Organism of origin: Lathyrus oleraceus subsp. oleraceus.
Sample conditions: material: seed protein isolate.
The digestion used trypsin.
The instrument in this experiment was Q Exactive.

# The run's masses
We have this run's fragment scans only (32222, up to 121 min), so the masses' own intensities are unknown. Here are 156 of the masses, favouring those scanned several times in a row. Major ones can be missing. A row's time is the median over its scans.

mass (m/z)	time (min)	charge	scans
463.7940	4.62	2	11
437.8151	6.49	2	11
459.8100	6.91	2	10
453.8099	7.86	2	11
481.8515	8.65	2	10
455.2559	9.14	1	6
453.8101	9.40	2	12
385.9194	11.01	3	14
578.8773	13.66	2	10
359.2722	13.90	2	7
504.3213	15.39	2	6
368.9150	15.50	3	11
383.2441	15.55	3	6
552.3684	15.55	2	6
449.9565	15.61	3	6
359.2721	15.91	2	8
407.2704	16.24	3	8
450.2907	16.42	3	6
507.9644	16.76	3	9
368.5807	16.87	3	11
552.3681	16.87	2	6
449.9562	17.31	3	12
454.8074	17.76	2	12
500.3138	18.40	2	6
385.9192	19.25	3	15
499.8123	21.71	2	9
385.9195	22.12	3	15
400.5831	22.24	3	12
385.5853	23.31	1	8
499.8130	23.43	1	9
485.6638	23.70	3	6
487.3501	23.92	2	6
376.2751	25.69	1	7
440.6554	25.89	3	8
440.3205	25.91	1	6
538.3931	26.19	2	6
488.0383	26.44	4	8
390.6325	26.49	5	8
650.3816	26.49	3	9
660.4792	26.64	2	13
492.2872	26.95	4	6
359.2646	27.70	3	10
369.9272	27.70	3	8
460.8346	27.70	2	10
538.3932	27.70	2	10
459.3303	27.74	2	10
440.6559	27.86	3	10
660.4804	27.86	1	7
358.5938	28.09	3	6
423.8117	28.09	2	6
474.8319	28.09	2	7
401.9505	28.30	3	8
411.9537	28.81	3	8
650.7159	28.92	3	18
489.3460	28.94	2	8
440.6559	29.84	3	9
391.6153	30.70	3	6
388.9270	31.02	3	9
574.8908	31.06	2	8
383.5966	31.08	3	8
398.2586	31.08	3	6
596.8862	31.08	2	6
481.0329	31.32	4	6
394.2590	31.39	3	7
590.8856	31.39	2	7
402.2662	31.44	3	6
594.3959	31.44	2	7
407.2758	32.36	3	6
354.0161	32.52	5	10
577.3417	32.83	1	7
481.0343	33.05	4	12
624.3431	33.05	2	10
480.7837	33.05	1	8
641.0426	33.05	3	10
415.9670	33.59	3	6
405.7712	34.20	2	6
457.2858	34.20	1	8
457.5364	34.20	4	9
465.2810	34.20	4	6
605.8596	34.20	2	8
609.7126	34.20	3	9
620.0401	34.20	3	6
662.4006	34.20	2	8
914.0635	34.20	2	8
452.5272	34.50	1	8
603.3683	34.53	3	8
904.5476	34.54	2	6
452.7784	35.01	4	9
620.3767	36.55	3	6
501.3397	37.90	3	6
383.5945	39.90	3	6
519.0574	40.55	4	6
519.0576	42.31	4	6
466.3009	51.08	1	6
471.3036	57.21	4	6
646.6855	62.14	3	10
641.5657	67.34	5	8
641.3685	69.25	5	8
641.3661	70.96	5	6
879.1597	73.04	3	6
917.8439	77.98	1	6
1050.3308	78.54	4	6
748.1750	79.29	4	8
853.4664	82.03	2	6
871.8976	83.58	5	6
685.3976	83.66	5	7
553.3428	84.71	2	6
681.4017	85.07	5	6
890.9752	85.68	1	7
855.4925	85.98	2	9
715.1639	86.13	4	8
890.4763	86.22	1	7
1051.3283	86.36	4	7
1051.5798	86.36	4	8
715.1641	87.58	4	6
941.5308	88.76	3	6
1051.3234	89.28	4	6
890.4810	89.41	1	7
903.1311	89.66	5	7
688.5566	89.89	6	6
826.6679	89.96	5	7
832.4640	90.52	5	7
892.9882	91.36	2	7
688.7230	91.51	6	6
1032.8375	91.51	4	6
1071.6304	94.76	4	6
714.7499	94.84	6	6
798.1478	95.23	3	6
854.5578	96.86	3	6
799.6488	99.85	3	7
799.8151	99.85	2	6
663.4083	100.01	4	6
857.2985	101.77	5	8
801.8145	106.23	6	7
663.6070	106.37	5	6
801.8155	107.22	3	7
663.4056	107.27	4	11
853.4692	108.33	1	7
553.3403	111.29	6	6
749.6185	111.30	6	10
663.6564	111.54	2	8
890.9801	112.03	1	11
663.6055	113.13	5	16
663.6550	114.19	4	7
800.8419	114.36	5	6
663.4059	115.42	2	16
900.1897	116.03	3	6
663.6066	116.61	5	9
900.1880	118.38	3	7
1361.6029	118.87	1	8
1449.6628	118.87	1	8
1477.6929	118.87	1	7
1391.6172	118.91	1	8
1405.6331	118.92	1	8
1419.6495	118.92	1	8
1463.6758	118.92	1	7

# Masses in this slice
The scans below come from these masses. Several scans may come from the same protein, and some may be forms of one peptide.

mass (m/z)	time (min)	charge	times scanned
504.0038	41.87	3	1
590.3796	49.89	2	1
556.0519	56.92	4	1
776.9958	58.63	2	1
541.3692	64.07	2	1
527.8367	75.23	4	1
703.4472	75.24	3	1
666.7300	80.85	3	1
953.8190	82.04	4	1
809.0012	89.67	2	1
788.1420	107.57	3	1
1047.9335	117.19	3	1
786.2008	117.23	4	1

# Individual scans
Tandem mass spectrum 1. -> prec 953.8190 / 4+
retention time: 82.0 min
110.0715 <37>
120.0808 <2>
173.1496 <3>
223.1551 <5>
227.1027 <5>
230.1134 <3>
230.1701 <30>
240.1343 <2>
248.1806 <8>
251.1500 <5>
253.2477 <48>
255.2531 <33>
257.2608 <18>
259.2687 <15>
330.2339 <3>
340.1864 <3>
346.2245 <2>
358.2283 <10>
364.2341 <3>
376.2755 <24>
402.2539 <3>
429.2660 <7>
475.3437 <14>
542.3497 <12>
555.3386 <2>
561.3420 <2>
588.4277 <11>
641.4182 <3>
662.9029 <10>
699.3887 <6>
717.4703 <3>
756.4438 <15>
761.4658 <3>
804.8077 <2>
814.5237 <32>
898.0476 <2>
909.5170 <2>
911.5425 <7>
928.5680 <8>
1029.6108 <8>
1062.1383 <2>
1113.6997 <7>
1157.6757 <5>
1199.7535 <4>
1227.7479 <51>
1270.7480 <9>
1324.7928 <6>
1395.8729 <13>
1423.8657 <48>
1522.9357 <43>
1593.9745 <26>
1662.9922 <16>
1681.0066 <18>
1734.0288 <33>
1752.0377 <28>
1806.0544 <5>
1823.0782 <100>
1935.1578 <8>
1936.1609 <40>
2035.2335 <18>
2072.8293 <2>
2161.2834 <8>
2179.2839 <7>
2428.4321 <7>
Explained peaks: 376.28 is y1+, 475.34 is y2+, 588.43 is y3+, 717.47 is y4+, 814.52 is y5+, 928.57 is y6+, 1029.61 is y7+, 1157.68 is y8+, 1270.75 is y9+, 358.23 is b1+, 429.27 is b2+, 542.35 is b3+, 641.42 is b4+, 756.44 is b5+, 1113.70 is b6+, 1227.75 is b7+, 1324.79 is b8+, 662.90 is b8++, 1423.87 is b9+, 1522.94 is b10+, 1593.97 is b11+, 1681.01 is b12+, 1752.04 is b13+, 1823.08 is b14+, 1936.16 is b15+, 2035.23 is b16+, 2179.28 is b18+, 911.54 is y6-NH3+, 1662.99 is b12-H2O+, 1734.03 is b13-H2O+, 1806.05 is b14-NH3+, 2161.28 is b18-H2O+, 330.23 is a1+, 1199.75 is a7+, 1395.87 is a9+, 223.16 is int. IH-CO, 227.10 is int. PE, 230.11 is int. QT, 251.15 is int. IH, 340.19 is int. PEI, 364.23 is int. IHL, 110.07 is imm. H, 230.17 is whole tag
Top candidate: (+229.16)-QAIVDK(+229.16)NPVVASAALVSGIHLLQTNPEIVK(+229.16)
Confidence: 99%
Protein: Coatomer subunit gamma (KIW84_074296, A0A9D4ZWN5)

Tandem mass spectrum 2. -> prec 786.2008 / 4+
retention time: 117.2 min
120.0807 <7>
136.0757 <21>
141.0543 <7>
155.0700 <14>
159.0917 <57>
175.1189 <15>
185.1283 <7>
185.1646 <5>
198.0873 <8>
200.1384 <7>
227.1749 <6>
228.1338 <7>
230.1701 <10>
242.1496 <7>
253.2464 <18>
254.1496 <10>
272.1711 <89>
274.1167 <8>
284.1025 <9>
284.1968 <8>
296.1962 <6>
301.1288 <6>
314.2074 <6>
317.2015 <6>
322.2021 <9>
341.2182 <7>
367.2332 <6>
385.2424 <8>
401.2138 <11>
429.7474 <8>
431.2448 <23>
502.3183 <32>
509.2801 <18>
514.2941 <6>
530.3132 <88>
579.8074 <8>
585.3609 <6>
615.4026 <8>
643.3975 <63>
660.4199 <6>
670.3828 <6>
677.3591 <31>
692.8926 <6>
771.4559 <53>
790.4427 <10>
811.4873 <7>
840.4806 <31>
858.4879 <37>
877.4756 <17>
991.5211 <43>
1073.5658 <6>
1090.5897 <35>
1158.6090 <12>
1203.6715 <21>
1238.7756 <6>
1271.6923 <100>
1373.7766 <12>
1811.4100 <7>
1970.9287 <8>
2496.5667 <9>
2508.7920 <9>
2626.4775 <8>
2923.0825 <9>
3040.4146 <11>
Explained peaks: 175.12 is y1+, 272.17 is y2+, 401.21 is y3+, 514.29 is y4+, 677.36 is y5+, 790.44 is y6+, 877.48 is y7+, 991.52 is y8+, 1090.59 is y9+, 1203.67 is y10+, 1373.78 is y12+, 692.89 is y25++++, 317.20 is b1+, 431.24 is b3+, 530.31 is b4+, 643.40 is b5+, 771.46 is b6+, 858.49 is b7+, 1158.61 is b9+, 1271.69 is b10+, 1073.57 is y9-NH3+, 840.48 is b7-H2O+, 502.32 is a4+, 615.40 is a5+, 185.13 is int. LA, 200.14 is int. NL-CO, 227.17 is int. LL, 228.13 is int. NL, 242.15 is int. LQ, 274.12 is int. SW, 284.20 is int. LAV, 296.20 is int. SLL-H2O, 301.13 is int. WN, 314.21 is int. SLL, 341.22 is int. VLQ, 385.24 is int. LLAS, 136.08 is imm. Y, 159.09 is imm. W, 230.17 is whole tag
Top candidate: (+229.16)-SGGVLQSWNLLASLLAVLVNSIYLEPR
Confidence: 99%
Protein: TMEM205-like domain-containing protein (KIW84_074683, A0A9D4ZYX6)

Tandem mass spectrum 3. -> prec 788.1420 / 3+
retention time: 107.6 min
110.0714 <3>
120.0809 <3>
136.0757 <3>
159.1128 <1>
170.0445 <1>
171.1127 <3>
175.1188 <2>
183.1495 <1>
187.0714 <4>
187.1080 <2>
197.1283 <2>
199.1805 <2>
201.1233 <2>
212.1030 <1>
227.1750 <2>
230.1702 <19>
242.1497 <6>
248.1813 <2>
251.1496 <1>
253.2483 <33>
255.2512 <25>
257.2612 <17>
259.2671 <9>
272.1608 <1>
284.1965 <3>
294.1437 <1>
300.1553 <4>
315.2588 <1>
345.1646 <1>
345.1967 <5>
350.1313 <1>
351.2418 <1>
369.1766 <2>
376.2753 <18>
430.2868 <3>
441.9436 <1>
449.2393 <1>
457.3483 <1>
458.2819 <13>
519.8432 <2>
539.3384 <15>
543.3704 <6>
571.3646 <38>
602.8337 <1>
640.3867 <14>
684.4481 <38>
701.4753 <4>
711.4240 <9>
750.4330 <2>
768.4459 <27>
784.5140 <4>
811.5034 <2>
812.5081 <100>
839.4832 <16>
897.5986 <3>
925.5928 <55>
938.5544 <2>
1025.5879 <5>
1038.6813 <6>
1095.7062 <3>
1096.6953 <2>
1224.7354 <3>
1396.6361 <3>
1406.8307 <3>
Explained peaks: 376.28 is y1+, 539.34 is y2+, 640.39 is y3+, 711.42 is y4+, 768.45 is y5+, 839.48 is y6+, 938.55 is y7+, 1025.59 is y8+, 345.20 is b1+, 458.28 is b2+, 571.36 is b3+, 684.45 is b4+, 812.51 is b5+, 925.59 is b6+, 1038.68 is b7+, 1095.71 is b8+, 1224.74 is b9+, 750.43 is y5-H2O+, 430.29 is a2+, 543.37 is a3+, 784.51 is a5+, 897.60 is a6+, 159.11 is int. SV-CO, 171.11 is int. IG, 187.07 is int. GE, 187.11 is int. SV, 199.18 is int. LI-CO, 201.12 is int. IS, 227.18 is int. LI, 242.15 is int. LQ, 284.20 is int. IIG, 300.16 is int. IGE, 136.08 is imm. Y, 230.17 is whole tag
Top candidate: (+229.16)-DLILQIIGEISVAGATYK(+229.16)
Confidence: 99%
Protein: 3-isopropylmalate dehydratase large subunit (KIW84_063459, A0A9D4W7R0)

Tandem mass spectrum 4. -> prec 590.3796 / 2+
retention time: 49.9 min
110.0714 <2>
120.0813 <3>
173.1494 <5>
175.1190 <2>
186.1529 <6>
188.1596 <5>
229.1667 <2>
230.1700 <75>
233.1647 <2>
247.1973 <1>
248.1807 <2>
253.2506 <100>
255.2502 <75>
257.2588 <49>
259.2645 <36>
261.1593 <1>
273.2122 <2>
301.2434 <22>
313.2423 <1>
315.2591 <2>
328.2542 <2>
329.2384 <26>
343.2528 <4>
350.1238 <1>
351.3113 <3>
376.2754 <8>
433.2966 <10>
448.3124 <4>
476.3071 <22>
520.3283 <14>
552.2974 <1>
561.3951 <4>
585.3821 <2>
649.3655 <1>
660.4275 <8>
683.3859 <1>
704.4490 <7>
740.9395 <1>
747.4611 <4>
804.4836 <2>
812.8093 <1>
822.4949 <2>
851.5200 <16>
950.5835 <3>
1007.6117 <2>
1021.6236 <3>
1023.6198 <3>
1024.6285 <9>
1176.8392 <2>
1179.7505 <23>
Explained peaks: 376.28 is y1+, 433.30 is y2+, 520.33 is y3+, 704.45 is y5+, 851.52 is y6+, 329.24 is b1+, 476.31 is b2+, 660.43 is b4+, 747.46 is b5+, 804.48 is b6+, 301.24 is a1+, 448.31 is a2+, 561.40 is a3+, 1179.75 is precursor+, 120.08 is imm. F, 230.17 is whole tag
Top candidate: (+229.16)-VFLASGK(+229.16)
Confidence: 98%
Protein: 3-isopropylmalate dehydratase large subunit (KIW84_063459, A0A9D4W7R0)

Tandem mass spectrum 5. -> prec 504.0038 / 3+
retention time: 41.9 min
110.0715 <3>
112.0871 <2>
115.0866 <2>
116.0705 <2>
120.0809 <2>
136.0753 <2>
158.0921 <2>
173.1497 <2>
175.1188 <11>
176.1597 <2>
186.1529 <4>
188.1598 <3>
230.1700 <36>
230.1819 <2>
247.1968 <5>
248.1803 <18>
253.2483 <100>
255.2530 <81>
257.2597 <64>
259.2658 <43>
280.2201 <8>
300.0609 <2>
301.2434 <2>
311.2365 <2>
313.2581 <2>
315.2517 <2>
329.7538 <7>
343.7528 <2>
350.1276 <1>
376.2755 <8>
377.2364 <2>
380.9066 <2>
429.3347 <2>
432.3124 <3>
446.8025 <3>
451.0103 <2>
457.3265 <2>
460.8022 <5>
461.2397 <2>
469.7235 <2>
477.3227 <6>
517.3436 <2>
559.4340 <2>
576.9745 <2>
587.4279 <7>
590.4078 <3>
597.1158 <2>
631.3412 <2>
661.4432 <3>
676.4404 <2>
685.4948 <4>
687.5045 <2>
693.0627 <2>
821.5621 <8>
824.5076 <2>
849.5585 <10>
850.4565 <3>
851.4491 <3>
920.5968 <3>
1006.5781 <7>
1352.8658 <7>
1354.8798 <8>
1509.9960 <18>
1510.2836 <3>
Explained peaks: 376.28 is y1+, 477.32 is y2+, 590.41 is y3+, 661.44 is y4+, 824.51 is y5+, 587.43 is b1+, 343.75 is b2++, 849.56 is b3+, 920.60 is b4+, 460.80 is b4++, 517.34 is b5++, 559.43 is a1+, 821.56 is a3+, 1510.00 is precursor+, 136.08 is imm. Y, 230.17 is whole tag
Top candidate: (+229.16)-K(+229.16)VYALTK(+229.16)
Confidence: 90%
Protein: TATA element modulatory factor 1 TATA binding domain-containing protein (KIW84_058197, A0A9D4X370)

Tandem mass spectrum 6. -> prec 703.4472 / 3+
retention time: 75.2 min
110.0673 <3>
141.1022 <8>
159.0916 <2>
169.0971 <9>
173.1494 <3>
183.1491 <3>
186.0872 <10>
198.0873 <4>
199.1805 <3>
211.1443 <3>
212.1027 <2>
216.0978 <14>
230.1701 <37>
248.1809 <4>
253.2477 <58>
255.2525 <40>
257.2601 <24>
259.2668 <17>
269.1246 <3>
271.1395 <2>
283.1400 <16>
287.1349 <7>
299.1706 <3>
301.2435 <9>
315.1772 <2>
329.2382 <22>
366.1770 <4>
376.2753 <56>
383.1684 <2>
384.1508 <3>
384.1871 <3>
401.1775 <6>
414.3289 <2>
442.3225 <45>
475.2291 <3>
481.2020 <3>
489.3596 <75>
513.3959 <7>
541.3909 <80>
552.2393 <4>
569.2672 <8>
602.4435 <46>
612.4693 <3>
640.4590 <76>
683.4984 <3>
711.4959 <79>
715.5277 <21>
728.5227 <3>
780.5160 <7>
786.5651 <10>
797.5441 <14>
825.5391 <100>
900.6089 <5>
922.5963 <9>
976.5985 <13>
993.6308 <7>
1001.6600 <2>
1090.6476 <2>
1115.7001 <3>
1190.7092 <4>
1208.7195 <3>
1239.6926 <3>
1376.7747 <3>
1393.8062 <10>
Explained peaks: 376.28 is y1+, 489.36 is y2+, 602.44 is y3+, 715.53 is y4+, 786.57 is y5+, 900.61 is y6+, 1001.66 is y7+, 1115.70 is y8+, 329.24 is b1+, 442.32 is b2+, 541.39 is b3+, 640.46 is b4+, 711.50 is b5+, 825.54 is b6+, 922.60 is b7+, 993.63 is b8+, 1208.72 is b10+, 1393.81 is b12+, 976.60 is b8-NH3+, 1090.65 is b9-NH3+, 1190.71 is b10-H2O+, 1376.77 is b12-NH3+, 301.24 is a1+, 414.33 is a2+, 513.40 is a3+, 683.50 is a5+, 797.54 is a6+, 141.10 is int. PA-CO, 169.10 is int. PA, 186.09 is int. AN, 198.09 is int. NT-H2O, 212.10 is int. NP, 216.10 is int. NT, 269.12 is int. ANT-H2O, 283.14 is int. ANP, 287.13 is int. ANT, 299.17 is int. NAL, 384.19 is int. PANT, 401.18 is int. ANTN, 569.27 is int. PANTNA, 230.17 is whole tag
Top candidate: (+229.16)-VLVVANPANTNALILK(+229.16)
Confidence: 99%
Protein: Malate dehydrogenase (KIW84_063608, A0A9D5A7Y5)

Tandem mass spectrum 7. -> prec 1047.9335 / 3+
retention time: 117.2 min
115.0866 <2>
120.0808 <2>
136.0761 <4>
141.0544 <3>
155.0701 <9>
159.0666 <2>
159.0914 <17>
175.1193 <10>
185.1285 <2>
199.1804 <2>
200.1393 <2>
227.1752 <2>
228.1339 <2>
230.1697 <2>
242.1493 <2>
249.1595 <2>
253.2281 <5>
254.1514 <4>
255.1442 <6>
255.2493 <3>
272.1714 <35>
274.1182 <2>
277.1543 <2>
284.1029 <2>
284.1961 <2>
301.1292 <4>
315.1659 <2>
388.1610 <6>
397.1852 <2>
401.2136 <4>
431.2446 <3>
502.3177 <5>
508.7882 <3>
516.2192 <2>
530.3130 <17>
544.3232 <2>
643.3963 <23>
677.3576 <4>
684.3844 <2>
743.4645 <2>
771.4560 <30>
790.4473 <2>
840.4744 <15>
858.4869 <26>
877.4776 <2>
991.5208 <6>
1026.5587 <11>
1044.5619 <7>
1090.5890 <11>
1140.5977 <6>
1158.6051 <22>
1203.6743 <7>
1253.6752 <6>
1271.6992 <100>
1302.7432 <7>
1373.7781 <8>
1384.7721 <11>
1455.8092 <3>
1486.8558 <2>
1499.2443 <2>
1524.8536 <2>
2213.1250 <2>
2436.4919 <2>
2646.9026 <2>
Same neutral mass as scan 2, at another charge and at about the same time. The peaks in common include that scan's y3+, y5+, y6+, y7+, y8+, y9+, y10+ and y12+.
Explained peaks: 175.12 is y1+, 272.17 is y2+, 401.21 is y3+, 677.36 is y5+, 790.45 is y6+, 877.48 is y7+, 991.52 is y8+, 1090.59 is y9+, 1203.67 is y10+, 1302.74 is y11+, 1373.78 is y12+, 1486.86 is y13+, 431.24 is b3+, 530.31 is b4+, 643.40 is b5+, 771.46 is b6+, 858.49 is b7+, 1044.56 is b8+, 1158.61 is b9+, 1271.70 is b10+, 1384.77 is b11+, 1455.81 is b12+, 255.14 is y2-NH3+, 840.47 is b7-H2O+, 1026.56 is b8-H2O+, 1140.60 is b9-H2O+, 1253.68 is b10-H2O+, 502.32 is a4+, 743.46 is a6+, 185.13 is int. LA, 199.18 is int. LL-CO, 200.14 is int. NL-CO, 227.18 is int. LL, 228.13 is int. NL, 242.15 is int. LQ, 249.16 is int. IY-CO, 274.12 is int. SW, 277.15 is int. IY, 284.20 is int. LAV, 301.13 is int. WN, 315.17 is int. NSI, 388.16 is int. SWN, 516.22 is int. QSWN, 136.08 is imm. Y, 159.09 is imm. W, 230.17 is whole tag
Top candidate: (+229.16)-SGGVLQSWNLLASLLAVLVNSIYLEPR
Confidence: 99%
Protein: TMEM205-like domain-containing protein (KIW84_074683, A0A9D4ZYX6)

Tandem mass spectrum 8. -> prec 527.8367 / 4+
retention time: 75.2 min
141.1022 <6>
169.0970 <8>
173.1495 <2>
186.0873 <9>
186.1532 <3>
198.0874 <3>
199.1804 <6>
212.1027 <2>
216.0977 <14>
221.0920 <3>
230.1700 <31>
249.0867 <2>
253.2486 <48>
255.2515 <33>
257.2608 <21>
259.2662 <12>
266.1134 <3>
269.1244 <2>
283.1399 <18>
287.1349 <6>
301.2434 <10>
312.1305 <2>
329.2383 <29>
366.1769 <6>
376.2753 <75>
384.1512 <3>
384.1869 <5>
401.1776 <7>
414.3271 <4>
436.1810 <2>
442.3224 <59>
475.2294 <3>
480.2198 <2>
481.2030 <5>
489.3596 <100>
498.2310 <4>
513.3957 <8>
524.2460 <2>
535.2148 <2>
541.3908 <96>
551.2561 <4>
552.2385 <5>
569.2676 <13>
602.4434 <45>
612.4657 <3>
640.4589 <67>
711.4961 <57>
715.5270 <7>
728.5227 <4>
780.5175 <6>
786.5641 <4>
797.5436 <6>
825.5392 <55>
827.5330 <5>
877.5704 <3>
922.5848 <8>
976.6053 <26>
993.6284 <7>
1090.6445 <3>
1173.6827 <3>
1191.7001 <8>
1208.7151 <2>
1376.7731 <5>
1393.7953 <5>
The same neutral mass as scan 6, in a different charge state and at about the same time. Recurring here: scan 6's b8+, b10+, b12+, y1+, y2+, y3+, y4+ and y5+.
Explained peaks: 376.28 is y1+, 489.36 is y2+, 602.44 is y3+, 715.53 is y4+, 786.56 is y5+, 329.24 is b1+, 442.32 is b2+, 541.39 is b3+, 640.46 is b4+, 711.50 is b5+, 825.54 is b6+, 922.58 is b7+, 993.63 is b8+, 1208.72 is b10+, 1393.80 is b12+, 976.61 is b8-NH3+, 1090.64 is b9-NH3+, 1191.70 is b10-NH3+, 1376.77 is b12-NH3+, 301.24 is a1+, 414.33 is a2+, 513.40 is a3+, 612.47 is a4+, 797.54 is a6+, 141.10 is int. PA-CO, 169.10 is int. PA, 186.09 is int. AN, 198.09 is int. NT-H2O, 212.10 is int. NP, 216.10 is int. NT, 269.12 is int. ANT-H2O, 283.14 is int. ANP, 287.13 is int. ANT, 384.19 is int. PANT, 401.18 is int. ANTN, 498.23 is int. PANTN, 569.27 is int. PANTNA, 230.17 is whole tag
Top candidate: (+229.16)-VLVVANPANTNALILK(+229.16)
Confidence: 99%
Protein: Malate dehydrogenase (KIW84_063608, A0A9D5A7Y5)

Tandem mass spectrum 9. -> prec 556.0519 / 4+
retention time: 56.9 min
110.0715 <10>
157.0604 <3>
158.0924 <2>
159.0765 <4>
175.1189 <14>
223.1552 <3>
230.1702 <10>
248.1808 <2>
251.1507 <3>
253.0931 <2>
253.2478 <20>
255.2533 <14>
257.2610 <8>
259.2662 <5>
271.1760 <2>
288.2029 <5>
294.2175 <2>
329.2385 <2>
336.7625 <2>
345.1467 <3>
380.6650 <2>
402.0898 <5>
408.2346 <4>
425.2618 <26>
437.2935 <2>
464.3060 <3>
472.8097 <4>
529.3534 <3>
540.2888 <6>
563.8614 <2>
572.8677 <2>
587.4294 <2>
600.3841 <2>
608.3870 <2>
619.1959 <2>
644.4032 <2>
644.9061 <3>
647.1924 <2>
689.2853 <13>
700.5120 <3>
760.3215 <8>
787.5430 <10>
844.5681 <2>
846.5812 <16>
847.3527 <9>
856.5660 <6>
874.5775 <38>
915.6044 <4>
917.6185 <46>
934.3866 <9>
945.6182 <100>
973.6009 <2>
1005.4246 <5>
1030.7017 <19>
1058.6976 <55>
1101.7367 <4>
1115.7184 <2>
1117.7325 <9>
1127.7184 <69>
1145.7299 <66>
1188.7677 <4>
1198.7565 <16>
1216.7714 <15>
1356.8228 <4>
Explained peaks: 175.12 is y1+, 288.20 is y2+, 425.26 is y3+, 540.29 is y4+, 689.29 is y5+, 345.15 is y5++, 760.32 is y6+, 380.67 is y6++, 847.35 is y7+, 934.39 is y8+, 1005.42 is y9+, 587.43 is b1+, 294.22 is b1++, 700.51 is b2+, 787.54 is b3+, 874.58 is b4+, 945.62 is b5+, 1058.70 is b6+, 1145.73 is b7+, 1216.77 is b8+, 644.40 is b9++, 158.09 is y1-NH3+, 271.18 is y2-NH3+, 408.23 is y3-NH3+, 856.57 is b4-H2O+, 464.31 is b5-H2O++, 1127.72 is b7-H2O+, 1198.76 is b8-H2O+, 1356.82 is b10-H2O+, 846.58 is a4+, 917.62 is a5+, 1030.70 is a6+, 1117.73 is a7+, 1188.77 is a8+, 159.08 is int. SA, 223.16 is int. HI-CO, 251.15 is int. HI, 253.09 is int. DH, 402.09 is int. C[+45.9877]DH, 110.07 is imm. H, 230.17 is whole tag
Top candidate: [+229.1629]-K[+229.1629]LSSALSAASSAC[+45.9877]DHIR
Confidence: 90%
Protein: Malate dehydrogenase (KIW84_063608, A0A9D5A7Y5)

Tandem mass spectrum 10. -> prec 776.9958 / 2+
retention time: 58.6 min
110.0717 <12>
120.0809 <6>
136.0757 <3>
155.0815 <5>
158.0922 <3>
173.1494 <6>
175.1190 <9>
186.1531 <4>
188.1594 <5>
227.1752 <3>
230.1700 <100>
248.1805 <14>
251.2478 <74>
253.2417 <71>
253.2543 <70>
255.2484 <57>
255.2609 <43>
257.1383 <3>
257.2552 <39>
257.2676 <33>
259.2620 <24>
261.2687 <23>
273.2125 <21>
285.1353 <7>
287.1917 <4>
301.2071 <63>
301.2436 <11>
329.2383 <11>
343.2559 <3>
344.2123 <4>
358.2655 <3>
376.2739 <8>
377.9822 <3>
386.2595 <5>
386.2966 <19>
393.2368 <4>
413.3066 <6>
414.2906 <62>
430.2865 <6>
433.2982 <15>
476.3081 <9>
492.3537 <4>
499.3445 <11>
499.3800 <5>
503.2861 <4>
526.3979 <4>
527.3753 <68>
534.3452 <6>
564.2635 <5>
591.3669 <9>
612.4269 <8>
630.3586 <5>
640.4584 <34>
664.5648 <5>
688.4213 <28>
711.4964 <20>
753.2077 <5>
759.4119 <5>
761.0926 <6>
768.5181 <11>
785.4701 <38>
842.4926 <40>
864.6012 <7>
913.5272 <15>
Explained peaks: 376.27 is y1+, 433.30 is y2+, 534.35 is y3+, 591.37 is y4+, 688.42 is y5+, 785.47 is y6+, 393.24 is y6++, 842.49 is y7+, 913.53 is y8+, 301.21 is b1+, 414.29 is b2+, 527.38 is b3+, 640.46 is b4+, 711.50 is b5+, 768.52 is b6+, 358.27 is y1-H2O+, 273.21 is a1+, 386.30 is a2+, 499.38 is a3+, 230.17 is whole tag
Top candidate: (+229.16)-AILLAGPPGTGK(+229.16)
Confidence: 99%
Protein: RuvB-like helicase (KIW84_051295, A0A9D4WLQ5)

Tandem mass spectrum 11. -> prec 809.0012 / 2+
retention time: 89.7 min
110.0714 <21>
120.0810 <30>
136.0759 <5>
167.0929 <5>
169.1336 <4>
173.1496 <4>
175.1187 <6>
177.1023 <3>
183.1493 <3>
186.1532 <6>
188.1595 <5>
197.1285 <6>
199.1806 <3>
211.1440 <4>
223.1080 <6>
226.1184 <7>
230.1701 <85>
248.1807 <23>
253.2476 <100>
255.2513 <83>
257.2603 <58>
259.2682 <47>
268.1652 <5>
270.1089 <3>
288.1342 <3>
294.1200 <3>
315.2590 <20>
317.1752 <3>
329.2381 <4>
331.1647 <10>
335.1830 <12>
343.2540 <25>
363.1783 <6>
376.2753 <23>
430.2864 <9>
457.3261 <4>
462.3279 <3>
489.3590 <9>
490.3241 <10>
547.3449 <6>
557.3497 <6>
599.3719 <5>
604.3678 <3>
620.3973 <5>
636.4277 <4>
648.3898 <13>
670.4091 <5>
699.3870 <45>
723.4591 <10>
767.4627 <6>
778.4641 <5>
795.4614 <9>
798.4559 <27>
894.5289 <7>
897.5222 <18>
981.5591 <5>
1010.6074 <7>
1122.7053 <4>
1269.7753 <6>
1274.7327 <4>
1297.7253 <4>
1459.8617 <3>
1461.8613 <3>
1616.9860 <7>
Explained peaks: 376.28 is y1+, 489.36 is y2+, 636.43 is y3+, 723.46 is y4+, 1274.73 is y9+, 343.25 is b1+, 490.32 is b2+, 547.34 is b3+, 648.39 is b4+, 795.46 is b5+, 894.53 is b6+, 981.56 is b7+, 315.26 is a1+, 462.33 is a2+, 620.40 is a4+, 767.46 is a5+, 1616.99 is precursor+, 120.08 is imm. F, 230.17 is whole tag
Top candidate: (+229.16)-IFGTFVSFLK(+229.16)
Confidence: 90%
Protein: Glutathione S-transferase dhar2 (KIW84_066386, A0A9D5ADR7)

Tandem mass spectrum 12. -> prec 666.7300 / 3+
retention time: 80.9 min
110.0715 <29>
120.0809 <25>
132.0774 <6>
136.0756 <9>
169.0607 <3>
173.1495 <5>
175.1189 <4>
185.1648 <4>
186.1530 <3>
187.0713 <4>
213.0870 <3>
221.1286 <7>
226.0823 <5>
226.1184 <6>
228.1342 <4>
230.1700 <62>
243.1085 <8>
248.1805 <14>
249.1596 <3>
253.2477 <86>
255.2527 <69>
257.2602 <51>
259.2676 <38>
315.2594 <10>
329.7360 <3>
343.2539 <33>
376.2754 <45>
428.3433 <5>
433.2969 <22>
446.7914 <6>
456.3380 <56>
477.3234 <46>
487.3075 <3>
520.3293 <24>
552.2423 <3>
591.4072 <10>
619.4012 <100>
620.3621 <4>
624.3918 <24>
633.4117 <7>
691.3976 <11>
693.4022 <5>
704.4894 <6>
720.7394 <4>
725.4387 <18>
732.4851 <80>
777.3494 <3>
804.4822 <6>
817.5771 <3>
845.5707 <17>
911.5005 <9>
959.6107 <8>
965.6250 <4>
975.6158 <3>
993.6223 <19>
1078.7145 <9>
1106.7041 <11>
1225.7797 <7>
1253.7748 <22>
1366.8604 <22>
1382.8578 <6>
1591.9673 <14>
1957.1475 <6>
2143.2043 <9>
Explained peaks: 376.28 is y1+, 477.32 is y2+, 624.39 is y3+, 725.44 is y4+, 911.50 is y6+, 343.25 is b1+, 456.34 is b2+, 619.40 is b3+, 732.49 is b4+, 845.57 is b5+, 959.61 is b6+, 315.26 is a1+, 428.34 is a2+, 591.41 is a3+, 704.49 is a4+, 817.58 is a5+, 169.06 is int. GE-H2O, 187.07 is int. GE, 228.13 is int. LN, 243.11 is int. NQ, 120.08 is imm. F, 136.08 is imm. Y, 230.17 is whole tag
Top candidate: (+229.16)-LLYLLNQGETFTK(+229.16)
Confidence: 99%
Protein: Coatomer subunit gamma (KIW84_074296, A0A9D4ZWN5)

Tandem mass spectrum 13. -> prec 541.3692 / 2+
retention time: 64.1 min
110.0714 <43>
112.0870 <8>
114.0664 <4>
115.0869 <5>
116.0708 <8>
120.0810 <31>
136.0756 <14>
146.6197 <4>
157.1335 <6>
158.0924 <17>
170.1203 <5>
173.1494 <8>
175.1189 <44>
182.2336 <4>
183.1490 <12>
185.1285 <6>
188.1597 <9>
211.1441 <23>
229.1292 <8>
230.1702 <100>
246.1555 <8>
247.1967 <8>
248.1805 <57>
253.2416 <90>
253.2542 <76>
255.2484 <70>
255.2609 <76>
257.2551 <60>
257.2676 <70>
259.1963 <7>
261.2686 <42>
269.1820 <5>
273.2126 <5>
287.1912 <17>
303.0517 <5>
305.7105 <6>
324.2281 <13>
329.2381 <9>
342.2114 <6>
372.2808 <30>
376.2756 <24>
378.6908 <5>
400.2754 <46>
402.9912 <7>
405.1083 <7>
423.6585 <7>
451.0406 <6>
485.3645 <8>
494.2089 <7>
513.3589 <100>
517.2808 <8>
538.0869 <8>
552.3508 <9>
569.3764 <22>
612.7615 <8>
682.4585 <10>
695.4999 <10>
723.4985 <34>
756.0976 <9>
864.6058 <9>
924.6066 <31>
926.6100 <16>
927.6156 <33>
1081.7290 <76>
Explained peaks: 175.12 is y1+, 246.16 is y2+, 569.38 is y5+, 682.46 is y6+, 287.19 is b1+, 400.28 is b2+, 513.36 is b3+, 723.50 is b5+, 158.09 is y1-NH3+, 229.13 is y2-NH3+, 342.21 is y3-NH3+, 552.35 is y5-NH3+, 259.20 is a1+, 372.28 is a2+, 485.36 is a3+, 695.50 is a5+, 1081.73 is precursor+, 324.23 is int. IIP, 112.09 is imm. R-NH3, 230.17 is whole tag
Top candidate: (+229.16)-GIIPLLAR
Confidence: 99%
Protein: L-lactate dehydrogenase (KIW84_042176, A0A9D4XC55)

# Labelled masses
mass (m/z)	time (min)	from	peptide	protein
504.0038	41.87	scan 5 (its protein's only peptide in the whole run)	(+229.16)-K(+229.16)VYALTK(+229.16)	TATA element modulatory factor 1 TATA binding domain-containing protein (A0A9D4X370) (rests on one peptide)
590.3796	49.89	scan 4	(+229.16)-VFLASGK(+229.16)	3-isopropylmalate dehydratase large subunit (A0A9D4W7R0)
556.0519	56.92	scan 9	[+229.1629]-K[+229.1629]LSSALSAASSAC[+45.9877]DHIR	Malate dehydrogenase (A0A9D5A7Y5)
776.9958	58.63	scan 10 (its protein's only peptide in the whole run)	(+229.16)-AILLAGPPGTGK(+229.16)	RuvB-like helicase (A0A9D4WLQ5) (rests on one peptide)
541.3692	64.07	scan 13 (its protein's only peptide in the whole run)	(+229.16)-GIIPLLAR	L-lactate dehydrogenase (A0A9D4XC55) (rests on one peptide)
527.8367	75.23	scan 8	(+229.16)-VLVVANPANTNALILK(+229.16)	Malate dehydrogenase (A0A9D5A7Y5)
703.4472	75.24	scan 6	(+229.16)-VLVVANPANTNALILK(+229.16)	Malate dehydrogenase (A0A9D5A7Y5)
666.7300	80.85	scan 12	(+229.16)-LLYLLNQGETFTK(+229.16)	Coatomer subunit gamma (A0A9D4ZWN5)
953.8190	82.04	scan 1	(+229.16)-QAIVDK(+229.16)NPVVASAALVSGIHLLQTNPEIVK(+229.16)	Coatomer subunit gamma (A0A9D4ZWN5)
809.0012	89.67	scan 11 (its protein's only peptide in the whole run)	(+229.16)-IFGTFVSFLK(+229.16)	Glutathione S-transferase dhar2 (A0A9D5ADR7) (rests on one peptide)
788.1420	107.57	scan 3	(+229.16)-DLILQIIGEISVAGATYK(+229.16)	3-isopropylmalate dehydratase large subunit (A0A9D4W7R0)
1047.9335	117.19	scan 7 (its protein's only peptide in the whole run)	(+229.16)-SGGVLQSWNLLASLLAVLVNSIYLEPR	TMEM205-like domain-containing protein (A0A9D4ZYX6) (rests on one peptide)
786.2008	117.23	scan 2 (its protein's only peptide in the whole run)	(+229.16)-SGGVLQSWNLLASLLAVLVNSIYLEPR	TMEM205-like domain-containing protein (A0A9D4ZYX6) (rests on one peptide)

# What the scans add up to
- Scans 1 and 12: 2 peptides of Coatomer subunit gamma (KIW84_074296, A0A9D4ZWN5). These scans cover residues 53-65 and 148-177 of its 884 residues.
- Scans 3 and 4: 2 peptides of 3-isopropylmalate dehydratase large subunit (KIW84_063459, A0A9D4W7R0). These scans cover residues 253-270 and 390-396 of its 509 residues.
- Scans 6, 8 and 9: 2 peptides of Malate dehydrogenase (KIW84_063608, A0A9D5A7Y5). These scans cover residues 127-142 and 240-256 of its 332 residues.